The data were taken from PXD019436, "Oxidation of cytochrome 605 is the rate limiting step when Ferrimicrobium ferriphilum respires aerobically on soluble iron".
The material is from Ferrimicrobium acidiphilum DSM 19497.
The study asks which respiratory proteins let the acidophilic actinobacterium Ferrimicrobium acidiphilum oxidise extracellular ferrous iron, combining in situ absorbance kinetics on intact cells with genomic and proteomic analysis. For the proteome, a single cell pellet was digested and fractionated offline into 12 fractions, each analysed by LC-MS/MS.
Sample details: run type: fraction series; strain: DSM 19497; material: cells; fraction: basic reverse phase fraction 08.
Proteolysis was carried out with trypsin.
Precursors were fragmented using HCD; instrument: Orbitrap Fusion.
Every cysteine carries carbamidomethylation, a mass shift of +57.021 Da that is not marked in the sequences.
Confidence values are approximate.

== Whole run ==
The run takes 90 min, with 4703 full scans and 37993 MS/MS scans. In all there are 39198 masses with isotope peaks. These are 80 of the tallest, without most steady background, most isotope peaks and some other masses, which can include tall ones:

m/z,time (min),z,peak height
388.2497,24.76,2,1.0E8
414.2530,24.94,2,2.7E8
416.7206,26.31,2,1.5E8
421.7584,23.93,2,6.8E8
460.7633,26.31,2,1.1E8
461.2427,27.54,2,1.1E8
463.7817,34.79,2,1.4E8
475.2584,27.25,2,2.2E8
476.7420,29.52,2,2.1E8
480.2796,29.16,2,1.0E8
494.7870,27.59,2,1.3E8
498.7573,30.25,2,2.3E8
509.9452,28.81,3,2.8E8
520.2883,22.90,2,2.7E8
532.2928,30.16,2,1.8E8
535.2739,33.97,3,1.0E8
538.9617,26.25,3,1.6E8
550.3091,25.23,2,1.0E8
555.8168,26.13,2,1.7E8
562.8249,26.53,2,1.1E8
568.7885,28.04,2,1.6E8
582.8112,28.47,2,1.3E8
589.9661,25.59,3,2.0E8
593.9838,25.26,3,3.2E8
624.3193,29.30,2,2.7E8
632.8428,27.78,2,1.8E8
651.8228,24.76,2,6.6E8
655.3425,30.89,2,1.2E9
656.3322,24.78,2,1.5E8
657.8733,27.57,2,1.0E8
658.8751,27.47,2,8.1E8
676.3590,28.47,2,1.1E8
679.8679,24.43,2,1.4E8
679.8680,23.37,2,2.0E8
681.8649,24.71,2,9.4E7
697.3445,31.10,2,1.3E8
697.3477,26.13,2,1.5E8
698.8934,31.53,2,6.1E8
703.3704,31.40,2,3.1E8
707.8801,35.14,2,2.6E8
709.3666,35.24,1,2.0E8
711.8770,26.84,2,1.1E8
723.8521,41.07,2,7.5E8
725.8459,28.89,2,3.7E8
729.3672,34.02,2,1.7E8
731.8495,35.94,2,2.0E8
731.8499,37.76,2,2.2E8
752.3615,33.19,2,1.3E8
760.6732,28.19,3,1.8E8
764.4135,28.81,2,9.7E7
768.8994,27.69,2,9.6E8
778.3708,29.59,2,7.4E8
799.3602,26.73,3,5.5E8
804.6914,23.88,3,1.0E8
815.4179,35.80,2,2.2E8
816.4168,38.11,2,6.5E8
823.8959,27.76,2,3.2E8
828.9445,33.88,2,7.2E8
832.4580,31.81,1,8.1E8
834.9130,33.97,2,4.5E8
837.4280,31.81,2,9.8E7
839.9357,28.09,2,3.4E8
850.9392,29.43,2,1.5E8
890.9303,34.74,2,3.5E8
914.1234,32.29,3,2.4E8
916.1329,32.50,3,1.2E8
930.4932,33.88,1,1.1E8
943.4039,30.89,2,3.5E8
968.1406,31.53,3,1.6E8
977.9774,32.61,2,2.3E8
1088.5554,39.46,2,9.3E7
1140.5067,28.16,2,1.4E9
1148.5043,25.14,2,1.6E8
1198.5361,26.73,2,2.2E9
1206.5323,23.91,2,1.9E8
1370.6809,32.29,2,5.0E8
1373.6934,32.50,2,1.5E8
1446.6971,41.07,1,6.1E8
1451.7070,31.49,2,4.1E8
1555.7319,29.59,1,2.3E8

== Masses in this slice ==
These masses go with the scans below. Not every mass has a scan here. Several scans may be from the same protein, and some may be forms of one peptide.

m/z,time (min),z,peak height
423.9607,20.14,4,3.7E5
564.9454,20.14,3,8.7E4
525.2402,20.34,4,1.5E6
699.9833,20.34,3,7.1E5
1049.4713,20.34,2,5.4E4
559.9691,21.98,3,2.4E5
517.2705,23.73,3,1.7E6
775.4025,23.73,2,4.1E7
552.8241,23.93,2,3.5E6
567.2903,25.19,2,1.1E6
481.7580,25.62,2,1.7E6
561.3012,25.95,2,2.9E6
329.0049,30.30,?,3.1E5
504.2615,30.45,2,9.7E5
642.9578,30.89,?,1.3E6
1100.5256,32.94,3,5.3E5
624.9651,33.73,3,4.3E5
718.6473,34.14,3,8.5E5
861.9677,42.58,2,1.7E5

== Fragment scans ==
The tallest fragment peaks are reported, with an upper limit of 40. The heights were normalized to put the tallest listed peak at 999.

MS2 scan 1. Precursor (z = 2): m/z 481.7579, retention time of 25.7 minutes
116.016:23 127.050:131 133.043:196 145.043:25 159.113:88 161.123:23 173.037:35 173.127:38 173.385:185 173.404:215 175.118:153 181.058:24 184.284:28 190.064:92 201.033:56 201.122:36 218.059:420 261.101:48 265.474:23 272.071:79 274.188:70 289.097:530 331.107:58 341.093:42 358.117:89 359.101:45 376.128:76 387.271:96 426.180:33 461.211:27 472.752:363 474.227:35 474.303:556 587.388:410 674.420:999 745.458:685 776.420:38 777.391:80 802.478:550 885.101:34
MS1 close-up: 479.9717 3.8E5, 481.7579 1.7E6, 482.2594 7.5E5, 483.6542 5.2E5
Annotated peaks: y6 = 674.420 | y7 = 745.458 | y4 = 474.303 | y8 = 802.478 | b3 = 289.097 | b2 = 218.059 | y5 = 587.388 | precursor-H2O²⁺ = 472.752 | a1 = 133.043 | y1 = 175.118 | y3 = 387.271 | a2 = 190.064 | b4-H2O = 358.117 | b4 = 376.128 | y2 = 274.188 | a3 = 261.101 | int. SL-CO = 173.127 | int. SL = 201.122
Assignment: CGASLSLVR
Confidence: 99%
Close rivals: n/a
Source protein: Proline--tRNA ligase (proS, A0A0D8FWE4)

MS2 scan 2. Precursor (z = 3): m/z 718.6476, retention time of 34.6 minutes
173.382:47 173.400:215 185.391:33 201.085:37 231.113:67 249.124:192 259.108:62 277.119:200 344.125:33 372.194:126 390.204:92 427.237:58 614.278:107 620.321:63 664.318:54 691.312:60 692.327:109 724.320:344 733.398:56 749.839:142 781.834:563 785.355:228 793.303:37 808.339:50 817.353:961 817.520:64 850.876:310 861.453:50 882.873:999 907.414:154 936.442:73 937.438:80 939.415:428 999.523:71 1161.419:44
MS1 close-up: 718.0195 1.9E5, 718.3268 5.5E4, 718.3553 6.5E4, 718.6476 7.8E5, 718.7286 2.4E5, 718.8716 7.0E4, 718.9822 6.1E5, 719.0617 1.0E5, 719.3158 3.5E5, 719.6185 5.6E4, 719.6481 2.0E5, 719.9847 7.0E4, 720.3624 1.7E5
Annotated peaks: y15²⁺ = 882.873 | y14²⁺ = 817.353 | y13²⁺ = 781.834 | y16²⁺ = 939.415 | y12²⁺ = 724.320 | y15-CH4SO²⁺ = 850.876 | y14-CH4SO²⁺ = 785.355 | b2 = 277.119 | a2 = 249.124 | y16-CH4SO²⁺ = 907.414 | y13-CH4SO²⁺ = 749.839 | b3-H2O = 372.194 | y10²⁺ = 614.278 | b3 = 390.204 | b2-H2O = 259.108 | y5 = 664.318
Assignment: EFIMADGYSFDVDRDAM(+15.99)R
Confidence: 90%
Close rivals: n/a
Source protein: Proline--tRNA ligase (proS, A0A0D8FWE4)

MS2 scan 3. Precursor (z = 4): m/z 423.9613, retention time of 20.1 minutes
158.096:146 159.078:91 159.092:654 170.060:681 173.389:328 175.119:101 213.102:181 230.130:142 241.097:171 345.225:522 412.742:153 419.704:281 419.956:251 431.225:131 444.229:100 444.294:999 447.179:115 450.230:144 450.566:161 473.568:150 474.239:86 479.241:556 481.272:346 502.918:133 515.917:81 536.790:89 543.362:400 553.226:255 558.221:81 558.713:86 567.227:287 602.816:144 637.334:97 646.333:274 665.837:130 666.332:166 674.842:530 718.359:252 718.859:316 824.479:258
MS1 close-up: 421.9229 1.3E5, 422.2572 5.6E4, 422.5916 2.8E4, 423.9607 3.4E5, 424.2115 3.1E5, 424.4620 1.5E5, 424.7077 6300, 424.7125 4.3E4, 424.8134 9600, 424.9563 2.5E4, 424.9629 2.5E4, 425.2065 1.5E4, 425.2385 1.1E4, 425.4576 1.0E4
Annotated peaks: y4 = 444.294 | immonium W = 159.092 | y14³⁺ = 479.241 | y13²⁺ = 674.842 | y3 = 345.225 | y5 = 543.362 | y9²⁺ = 481.272 | y14²⁺+i = 718.859 | b11-NH3²⁺ = 567.227 | precursor-NH3⁴⁺ = 419.704 | y12²⁺ = 646.333 | y8 = 824.479 | y14²⁺ = 718.359 | precursor-NH3⁴⁺+i = 419.956 | y13-NH3²⁺ = 666.332 | y13³⁺+i = 450.566 | y8²⁺ = 412.742 | y13³⁺ = 450.230 | y11²⁺ = 602.816 | a2 = 230.130 | y15³⁺ = 502.918 | y12³⁺ = 431.225 | y13-H2O²⁺ = 665.837 | y1 = 175.119 | int. AS = 159.078 | y10-H2O²⁺ = 536.790
Assignment: WASGSNEHGSHVVGLR
Confidence: 99%
Close rivals: n/a
Source protein: Proline--tRNA ligase (proS, A0A0D8FWE4)

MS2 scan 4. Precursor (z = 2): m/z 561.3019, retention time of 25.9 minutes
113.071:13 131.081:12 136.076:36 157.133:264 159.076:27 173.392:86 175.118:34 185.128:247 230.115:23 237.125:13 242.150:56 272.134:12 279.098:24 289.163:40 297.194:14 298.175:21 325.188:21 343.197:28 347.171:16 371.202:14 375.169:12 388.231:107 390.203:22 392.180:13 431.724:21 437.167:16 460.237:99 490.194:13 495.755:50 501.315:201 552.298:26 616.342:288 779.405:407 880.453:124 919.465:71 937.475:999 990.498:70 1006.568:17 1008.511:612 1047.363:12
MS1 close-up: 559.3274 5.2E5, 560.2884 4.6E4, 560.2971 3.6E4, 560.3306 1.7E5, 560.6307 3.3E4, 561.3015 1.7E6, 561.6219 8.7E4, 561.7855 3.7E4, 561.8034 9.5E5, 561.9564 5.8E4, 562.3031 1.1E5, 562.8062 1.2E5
Annotated peaks: y8 = 937.475 | y9 = 1008.511 | y6 = 779.405 | y5 = 616.342 | a2 = 157.133 | b2 = 185.128 | y4 = 501.315 | y7 = 880.453 | y3 = 388.231 | y8-H2O²⁺ = 460.237 | y8-H2O = 919.465 | y9-H2O = 990.498 | b3 = 242.150 | y9-H2O²⁺ = 495.755 | y2 = 289.163 | immonium Y = 136.076 | y1 = 175.118 | b4 = 343.197 | int. GT = 159.076 | precursor-H2O²⁺ = 552.298 | int. YD = 279.098 | int. AGT = 230.115 | y6²⁺ = 390.203 | y7-H2O²⁺ = 431.724 | b4-H2O = 325.188 | int. GTYD = 437.167 | y3-NH3 = 371.202 | int. YDI = 392.180 | y2-NH3 = 272.134 | int. GT-CO = 131.081
Assignment: IAGTYDIVNR
Confidence: 99%
Close rivals: n/a
Source protein: Demethylmenaquinone methyltransferase (ubiE3, A0A0D8FV91)

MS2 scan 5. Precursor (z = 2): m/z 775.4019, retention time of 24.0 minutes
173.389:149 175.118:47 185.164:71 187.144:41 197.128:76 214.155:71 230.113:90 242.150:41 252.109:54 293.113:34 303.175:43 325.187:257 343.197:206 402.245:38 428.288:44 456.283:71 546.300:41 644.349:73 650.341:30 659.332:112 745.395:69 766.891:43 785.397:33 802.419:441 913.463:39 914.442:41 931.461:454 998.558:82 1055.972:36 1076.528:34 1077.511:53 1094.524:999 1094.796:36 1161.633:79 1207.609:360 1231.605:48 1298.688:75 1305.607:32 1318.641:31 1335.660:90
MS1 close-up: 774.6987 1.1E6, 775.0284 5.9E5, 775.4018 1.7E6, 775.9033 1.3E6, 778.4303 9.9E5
Annotated peaks: y9 = 1094.524 | y8 = 931.461 | y7 = 802.419 | y10 = 1207.609 | b3-H2O = 325.187 | b3 = 343.197 | y11-H2O²⁺ = 659.332 | int. TQ = 230.113 | y11 = 1335.660 | b2-H2O = 197.128 | y5 = 644.349 | int. QI-CO = 214.155 | b4 = 456.283 | y6 = 745.395 | y1 = 175.118 | a4 = 428.288 | y2 = 303.175 | precursor-NH3²⁺ = 766.891 | a2 = 187.144 | y8-NH3 = 914.442 | int. QI = 242.150 | y3 = 402.245 | int. YE = 293.113 | y7-NH3 = 785.397 | y11-NH3 = 1318.641
Assignment: ITQIYEGTNQVQR
Confidence: 99%
Close rivals: n/a
Source protein: Acyl-CoA dehydrogenase (acdA3, A0A0D8FWK1)

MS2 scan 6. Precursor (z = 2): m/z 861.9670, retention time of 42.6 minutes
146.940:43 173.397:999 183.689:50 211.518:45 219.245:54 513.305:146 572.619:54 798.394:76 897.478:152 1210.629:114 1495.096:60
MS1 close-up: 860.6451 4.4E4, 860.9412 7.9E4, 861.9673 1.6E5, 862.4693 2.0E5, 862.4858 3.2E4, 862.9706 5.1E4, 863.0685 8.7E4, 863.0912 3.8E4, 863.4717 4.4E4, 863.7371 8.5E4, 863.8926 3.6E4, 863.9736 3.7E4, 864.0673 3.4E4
Annotated peaks: b9 = 897.478 | y6 = 513.305 | b12 = 1210.629 | b8 = 798.394
Assignment: LGEEQVAAVIAEPVIGAG
Confidence: 60%
Close rivals: n/a
Source protein: L-lysine--8-amino-7-oxononanoate transaminase (bioK2, A0A0D8FS89), if the peptide is right

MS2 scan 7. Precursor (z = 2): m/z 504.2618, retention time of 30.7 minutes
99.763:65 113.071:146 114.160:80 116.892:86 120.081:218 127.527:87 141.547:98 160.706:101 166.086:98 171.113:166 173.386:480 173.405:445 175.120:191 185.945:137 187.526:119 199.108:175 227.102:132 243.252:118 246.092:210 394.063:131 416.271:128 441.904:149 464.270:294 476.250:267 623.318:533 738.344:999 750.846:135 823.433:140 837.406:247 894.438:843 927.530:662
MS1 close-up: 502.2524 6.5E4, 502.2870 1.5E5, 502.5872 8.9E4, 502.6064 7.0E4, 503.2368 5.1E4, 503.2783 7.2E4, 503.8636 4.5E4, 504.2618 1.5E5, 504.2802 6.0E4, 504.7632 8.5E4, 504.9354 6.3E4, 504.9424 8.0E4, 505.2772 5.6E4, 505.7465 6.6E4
Annotated peaks: y6 = 738.344 | y8 = 894.438 | y5 = 623.318 | y4 = 476.250 | y7 = 837.406 | immonium F = 120.081 | y1 = 175.120 | b2 = 171.113
Assignment: LGVDFSVDR
Confidence: 99%
Close rivals: n/a
Source protein: Proline--tRNA ligase (proS, A0A0D8FWE4)

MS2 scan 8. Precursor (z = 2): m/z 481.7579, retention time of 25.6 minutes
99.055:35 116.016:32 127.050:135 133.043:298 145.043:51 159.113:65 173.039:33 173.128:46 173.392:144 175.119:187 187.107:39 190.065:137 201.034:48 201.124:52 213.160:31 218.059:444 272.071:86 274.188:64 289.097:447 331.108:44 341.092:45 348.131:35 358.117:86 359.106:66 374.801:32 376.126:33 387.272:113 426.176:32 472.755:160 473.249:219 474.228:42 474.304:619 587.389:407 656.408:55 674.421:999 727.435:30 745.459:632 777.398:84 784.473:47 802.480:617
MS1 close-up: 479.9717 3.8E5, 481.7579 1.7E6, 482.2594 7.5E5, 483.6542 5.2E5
The same precursor as scan 1 and at about the same time. The peaks in common include scan 1's y1, y2, y3, y4, y5, y6, y7 and y8.
Annotated peaks: y6 = 674.421 | y7 = 745.459 | y4 = 474.304 | y8 = 802.480 | b3 = 289.097 | b2 = 218.059 | y5 = 587.389 | a1 = 133.043 | precursor-NH3²⁺ = 473.249 | y1 = 175.119 | precursor-H2O²⁺ = 472.755 | a2 = 190.065 | y3 = 387.272 | b4-H2O = 358.117 | y2 = 274.188 | y6-H2O = 656.408 | int. SL = 201.124 | y8-H2O = 784.473 | int. SL-CO = 173.128 | b4 = 376.126 | int. LV = 213.160
Assignment: CGASLSLVR
Confidence: 99%
Close rivals: n/a
Source protein: Proline--tRNA ligase (proS, A0A0D8FWE4)

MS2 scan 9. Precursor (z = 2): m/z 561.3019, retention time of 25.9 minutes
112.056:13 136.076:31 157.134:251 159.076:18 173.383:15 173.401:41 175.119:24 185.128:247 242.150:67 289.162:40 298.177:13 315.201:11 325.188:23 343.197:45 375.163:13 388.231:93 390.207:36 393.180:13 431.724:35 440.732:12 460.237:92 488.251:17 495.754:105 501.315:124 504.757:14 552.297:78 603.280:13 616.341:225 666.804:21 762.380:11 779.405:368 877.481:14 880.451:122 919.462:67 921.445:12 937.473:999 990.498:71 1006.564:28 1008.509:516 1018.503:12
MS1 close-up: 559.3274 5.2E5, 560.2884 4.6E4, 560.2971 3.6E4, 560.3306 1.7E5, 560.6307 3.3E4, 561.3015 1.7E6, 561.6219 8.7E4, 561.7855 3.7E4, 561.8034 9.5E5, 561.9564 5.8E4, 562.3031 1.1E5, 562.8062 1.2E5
The same precursor as scan 4 and at about the same time. Recurring here: that scan's y3, y4, y5, y6, y6²⁺, y7, y8 and y9.
Annotated peaks: y8 = 937.473 | y9 = 1008.509 | y6 = 779.405 | a2 = 157.134 | b2 = 185.128 | y5 = 616.341 | y4 = 501.315 | y7 = 880.451 | y9-H2O²⁺ = 495.754 | y3 = 388.231 | y8-H2O²⁺ = 460.237 | precursor-H2O²⁺ = 552.297 | y9-H2O = 990.498 | y8-H2O = 919.462 | b3 = 242.150 | b4 = 343.197 | y2 = 289.162 | y6²⁺ = 390.207 | y7-H2O²⁺ = 431.724 | immonium Y = 136.076 | y1 = 175.119 | b4-H2O = 325.188 | int. GT = 159.076 | b5-H2O = 488.251 | y9²⁺ = 504.757 | int. AGTY = 393.180 | b6-H2O = 603.280 | y7²⁺ = 440.732 | y6-NH3 = 762.380 | a4 = 315.201
Assignment: IAGTYDIVNR
Confidence: 99%
Close rivals: n/a
Source protein: Demethylmenaquinone methyltransferase (ubiE3, A0A0D8FV91)

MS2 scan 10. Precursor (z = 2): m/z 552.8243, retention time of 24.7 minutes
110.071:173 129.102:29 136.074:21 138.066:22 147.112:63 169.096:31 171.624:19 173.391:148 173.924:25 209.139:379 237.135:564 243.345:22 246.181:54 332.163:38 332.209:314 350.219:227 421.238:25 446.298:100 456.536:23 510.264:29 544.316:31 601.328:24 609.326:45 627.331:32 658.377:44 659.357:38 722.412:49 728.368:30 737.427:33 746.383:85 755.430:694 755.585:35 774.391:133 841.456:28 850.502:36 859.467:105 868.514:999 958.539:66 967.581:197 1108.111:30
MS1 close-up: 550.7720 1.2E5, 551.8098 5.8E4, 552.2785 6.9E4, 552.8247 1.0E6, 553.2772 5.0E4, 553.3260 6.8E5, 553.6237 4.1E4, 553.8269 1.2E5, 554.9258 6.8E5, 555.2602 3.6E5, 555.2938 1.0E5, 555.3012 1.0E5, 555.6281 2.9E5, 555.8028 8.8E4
Annotated peaks: y8 = 868.514 | y7 = 755.430 | b2 = 237.135 | a2 = 209.139 | b3-H2O = 332.209 | b3 = 350.219 | y9 = 967.581 | immonium H = 110.071 | b8 = 859.467 | y4 = 446.298 | b7 = 746.383 | b9 = 958.539 | y1 = 147.112 | y2 = 246.181 | int. PPDSLV = 609.326 | y6 = 658.377 | b6 = 659.357 | y8-H2O = 850.502 | b7-H2O = 728.368 | y1-H2O = 129.102 | b8-H2O = 841.456
Assignment: HVLPPDSLVK
Confidence: 99%
Close rivals: n/a
Source protein: Lipoprotein-releasing system ATP-binding protein LolD (lolD, A0A0D8FTW8)

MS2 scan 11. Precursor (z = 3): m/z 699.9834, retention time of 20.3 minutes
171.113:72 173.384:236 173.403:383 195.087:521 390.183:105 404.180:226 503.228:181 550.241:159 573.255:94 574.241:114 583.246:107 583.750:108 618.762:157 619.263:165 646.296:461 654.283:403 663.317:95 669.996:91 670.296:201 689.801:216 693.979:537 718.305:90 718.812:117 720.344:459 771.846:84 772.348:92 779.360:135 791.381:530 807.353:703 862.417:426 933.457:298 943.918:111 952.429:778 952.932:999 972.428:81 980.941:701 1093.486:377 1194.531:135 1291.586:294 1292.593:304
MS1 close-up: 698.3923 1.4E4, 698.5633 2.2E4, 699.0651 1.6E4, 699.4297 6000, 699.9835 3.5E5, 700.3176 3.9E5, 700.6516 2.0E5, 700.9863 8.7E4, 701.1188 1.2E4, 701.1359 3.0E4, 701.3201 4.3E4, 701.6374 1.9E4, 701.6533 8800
Annotated peaks: y18²⁺+i = 952.932 | y18²⁺ = 952.429 | b8 = 807.353 | y19²⁺ = 980.941 | precursor-H2O³⁺ = 693.979 | y7 = 791.381 | b2 = 195.087 | y12²⁺ = 646.296 | y6 = 720.344 | y8 = 862.417 | b13²⁺ = 654.283 | y10 = 1093.486 | y12+i = 1292.593 | y9 = 933.457 | y12 = 1291.586 | b8²⁺ = 404.180 | b14²⁺ = 689.801 | b7 = 670.296 | b10²⁺ = 503.228 | b12²⁺+i = 619.263 | y4 = 550.241 | b12²⁺ = 618.762 | y11 = 1194.531 | a8 = 779.360 | b15²⁺+i = 718.812 | b11-H2O²⁺ = 574.241 | y18-NH3²⁺ = 943.918 | b11²⁺+i = 583.750 | b11²⁺ = 583.246 | y5 = 663.317 | y15²⁺+i = 772.348 | b15²⁺ = 718.305 | y15²⁺ = 771.846 | y19-NH3²⁺ = 972.428 | int. GL = 171.113
Assignment: HGPTYGGHPTCAAAGLTNCR
Confidence: 99%
Close rivals: n/a
Source protein: L-lysine--8-amino-7-oxononanoate transaminase (bioK2, A0A0D8FS89)

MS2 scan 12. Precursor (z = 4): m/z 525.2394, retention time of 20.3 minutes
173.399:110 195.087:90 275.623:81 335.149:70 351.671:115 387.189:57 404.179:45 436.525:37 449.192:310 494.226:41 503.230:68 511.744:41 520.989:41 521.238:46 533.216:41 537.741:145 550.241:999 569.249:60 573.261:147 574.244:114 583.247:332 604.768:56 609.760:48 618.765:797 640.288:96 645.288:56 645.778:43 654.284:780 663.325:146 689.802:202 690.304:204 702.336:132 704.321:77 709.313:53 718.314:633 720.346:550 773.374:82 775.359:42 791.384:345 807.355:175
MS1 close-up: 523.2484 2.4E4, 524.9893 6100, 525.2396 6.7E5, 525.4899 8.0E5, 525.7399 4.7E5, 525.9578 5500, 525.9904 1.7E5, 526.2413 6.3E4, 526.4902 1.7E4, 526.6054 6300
The same neutral mass as scan 11, in a different charge state and at about the same time. Recurring here: scan 11's b12²⁺, b13²⁺, b14²⁺, b15²⁺, y4, y5, y6 and y7.
Annotated peaks: y4 = 550.241 | b12²⁺ = 618.765 | b13²⁺ = 654.284 | b15²⁺ = 718.314 | y6 = 720.346 | y7 = 791.384 | b11²⁺ = 583.247 | y3 = 449.192 | b14²⁺+i = 690.304 | b14²⁺ = 689.802 | b8 = 807.355 | y5 = 663.325 | y6-H2O = 702.336 | y6-H2O²⁺ = 351.671 | b11-H2O²⁺ = 574.244 | b2 = 195.087 | y7-H2O = 773.374 | y4²⁺ = 275.623 | y2 = 335.149 | b10²⁺ = 503.230 | y7-H2O²⁺ = 387.189 | b15-H2O²⁺ = 709.313 | b12-H2O²⁺ = 609.760 | b8²⁺ = 404.179 | b10-H2O²⁺ = 494.226 | y4-NH3 = 533.216 | b13³⁺ = 436.525
Assignment: HGPTYGGHPTCAAAGLTNCR
Confidence: 99%
Close rivals: n/a
Source protein: L-lysine--8-amino-7-oxononanoate transaminase (bioK2, A0A0D8FS89)

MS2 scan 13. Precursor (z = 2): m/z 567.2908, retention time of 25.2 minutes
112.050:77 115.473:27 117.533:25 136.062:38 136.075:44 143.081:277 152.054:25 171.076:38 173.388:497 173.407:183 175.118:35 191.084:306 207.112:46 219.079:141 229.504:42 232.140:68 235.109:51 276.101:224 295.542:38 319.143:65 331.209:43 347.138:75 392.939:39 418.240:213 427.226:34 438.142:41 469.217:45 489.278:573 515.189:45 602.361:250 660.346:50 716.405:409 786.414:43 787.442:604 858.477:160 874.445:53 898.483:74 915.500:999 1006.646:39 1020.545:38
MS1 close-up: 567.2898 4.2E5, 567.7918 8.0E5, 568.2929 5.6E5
Annotated peaks: y10 = 915.500 | y8 = 787.442 | y5 = 489.278 | y7 = 716.405 | a2 = 191.084 | int. AA = 143.081 | y6 = 602.361 | b3 = 276.101 | y4 = 418.240 | y9 = 858.477 | b2 = 219.079 | b4 = 347.138 | y2 = 232.140 | a4 = 319.143 | b6-NH3 = 515.189 | y3 = 331.209 | y1 = 175.118
Assignment: SMGAANLASVGR
Confidence: 99%
Close rivals: n/a
Source protein: RDD family protein (FEAC_29600, A0A0D8FQS1)

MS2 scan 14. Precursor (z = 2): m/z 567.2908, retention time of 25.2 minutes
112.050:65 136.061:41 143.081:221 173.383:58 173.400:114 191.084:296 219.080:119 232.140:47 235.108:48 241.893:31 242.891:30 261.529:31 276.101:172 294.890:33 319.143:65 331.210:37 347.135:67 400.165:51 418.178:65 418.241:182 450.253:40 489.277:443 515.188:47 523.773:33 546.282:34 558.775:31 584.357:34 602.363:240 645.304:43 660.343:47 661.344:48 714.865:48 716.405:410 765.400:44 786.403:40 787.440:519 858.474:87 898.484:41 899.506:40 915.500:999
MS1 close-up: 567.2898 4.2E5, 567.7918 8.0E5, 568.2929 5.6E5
The same precursor as scan 13 and at about the same time. Recurring here: scan 13's y3, y4, y5, y6, y7, y8, y9 and y10.
Annotated peaks: y10 = 915.500 | y8 = 787.440 | y5 = 489.277 | y7 = 716.405 | a2 = 191.084 | y6 = 602.363 | int. AA = 143.081 | y4 = 418.241 | b3 = 276.101 | b2 = 219.080 | y9 = 858.474 | b4 = 347.135 | a4 = 319.143 | b5 = 418.178 | b5-H2O = 400.165 | y2 = 232.140 | b6-NH3 = 515.188 | b7 = 645.304 | y10-NH3 = 898.484 | y3 = 331.210 | y6-H2O = 584.357 | y11²⁺ = 523.773 | precursor-NH3²⁺ = 558.775
Assignment: SMGAANLASVGR
Confidence: 99%
Close rivals: n/a
Source protein: RDD family protein (FEAC_29600, A0A0D8FQS1)

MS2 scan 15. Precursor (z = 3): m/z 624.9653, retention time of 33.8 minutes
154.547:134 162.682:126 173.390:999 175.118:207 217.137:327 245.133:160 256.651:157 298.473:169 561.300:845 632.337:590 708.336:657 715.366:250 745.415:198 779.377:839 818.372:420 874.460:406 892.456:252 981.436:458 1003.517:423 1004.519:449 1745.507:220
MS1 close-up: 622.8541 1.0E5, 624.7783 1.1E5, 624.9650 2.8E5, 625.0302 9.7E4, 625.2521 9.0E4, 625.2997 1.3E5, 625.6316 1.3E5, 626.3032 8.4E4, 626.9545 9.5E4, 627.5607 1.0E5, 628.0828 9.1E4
Annotated peaks: y5 = 561.300 | y7 = 779.377 | y6 = 708.336 | b9 = 981.436 | b8 = 818.372 | y8-H2O = 874.460 | y8 = 892.456 | y1 = 175.118
Assignment: IGEEGQGFYIAM(+15.99)GTLDR
Confidence: 90%
Close rivals: n/a
Source protein: Acyl-CoA dehydrogenase (acdA3, A0A0D8FWK1)

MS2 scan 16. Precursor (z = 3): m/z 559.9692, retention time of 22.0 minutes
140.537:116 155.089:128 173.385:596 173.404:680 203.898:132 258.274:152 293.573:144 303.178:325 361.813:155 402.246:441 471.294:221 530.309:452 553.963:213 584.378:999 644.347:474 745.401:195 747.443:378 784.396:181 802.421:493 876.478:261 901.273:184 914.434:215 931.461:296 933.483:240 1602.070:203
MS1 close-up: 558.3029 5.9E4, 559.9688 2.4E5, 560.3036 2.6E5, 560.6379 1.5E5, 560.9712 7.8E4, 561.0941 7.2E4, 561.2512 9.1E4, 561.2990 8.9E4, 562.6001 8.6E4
Relative to scan 5, the neutral mass is about 128.10 Da heavier. Shared peaks include scan 5's y2, y3, y5, y6, y7 and y8. Shifted by that mass: that scan's b3 to 471.294 (b4 here), b4 to 584.378 (b5 here).
Annotated peaks: b5 = 584.378 | y7 = 802.421 | y5 = 644.347 | y4 = 530.309 | y3 = 402.246 | b6 = 747.443 | y2 = 303.178 | y8 = 931.461 | b7 = 876.478 | b4 = 471.294 | y8-NH3 = 914.434 | precursor-H2O³⁺ = 553.963 | y6 = 745.401
Assignment: KITQIYEGTNQVQR
Confidence: 99%
Close rivals: n/a
Source protein: Acyl-CoA dehydrogenase (acdA3, A0A0D8FWK1)

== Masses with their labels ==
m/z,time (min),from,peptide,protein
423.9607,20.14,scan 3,WASGSNEHGSHVVGLR,proS
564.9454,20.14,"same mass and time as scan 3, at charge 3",WASGSNEHGSHVVGLR,proS
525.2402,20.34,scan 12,HGPTYGGHPTCAAAGLTNCR,bioK2
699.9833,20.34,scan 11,HGPTYGGHPTCAAAGLTNCR,bioK2
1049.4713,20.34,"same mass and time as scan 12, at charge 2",HGPTYGGHPTCAAAGLTNCR,bioK2
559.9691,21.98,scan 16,KITQIYEGTNQVQR,acdA3
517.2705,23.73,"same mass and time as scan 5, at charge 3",ITQIYEGTNQVQR,acdA3
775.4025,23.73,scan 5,ITQIYEGTNQVQR,acdA3
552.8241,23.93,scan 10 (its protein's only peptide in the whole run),HVLPPDSLVK,lolD (rests on one peptide)
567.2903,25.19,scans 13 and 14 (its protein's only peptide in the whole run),SMGAANLASVGR,RDD family protein (A0A0D8FQS1) (rests on one peptide)
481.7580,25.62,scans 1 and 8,CGASLSLVR,proS
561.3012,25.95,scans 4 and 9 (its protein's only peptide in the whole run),IAGTYDIVNR,ubiE3 (rests on one peptide)
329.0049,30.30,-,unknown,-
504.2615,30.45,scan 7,LGVDFSVDR,proS
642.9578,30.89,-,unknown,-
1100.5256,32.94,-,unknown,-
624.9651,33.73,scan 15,IGEEGQGFYIAM(+15.99)GTLDR,acdA3
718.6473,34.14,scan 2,EFIMADGYSFDVDRDAM(+15.99)R,proS
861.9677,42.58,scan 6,LGEEQVAAVIAEPVIGAG (uncertain),"bioK2, if the peptide is right"

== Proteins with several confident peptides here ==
- Scans 1, 2, 3, 7 and 8: 4 peptides of Proline--tRNA ligase (proS, A0A0D8FWE4). These scans cover residues 153-170, 350-374 and 390-398 of its 572 residues.
- Scans 5, 15 and 16: 3 peptides of Acyl-CoA dehydrogenase (acdA3, A0A0D8FWK1). These scans cover residues 244-260 and 378-391 of its 402 residues.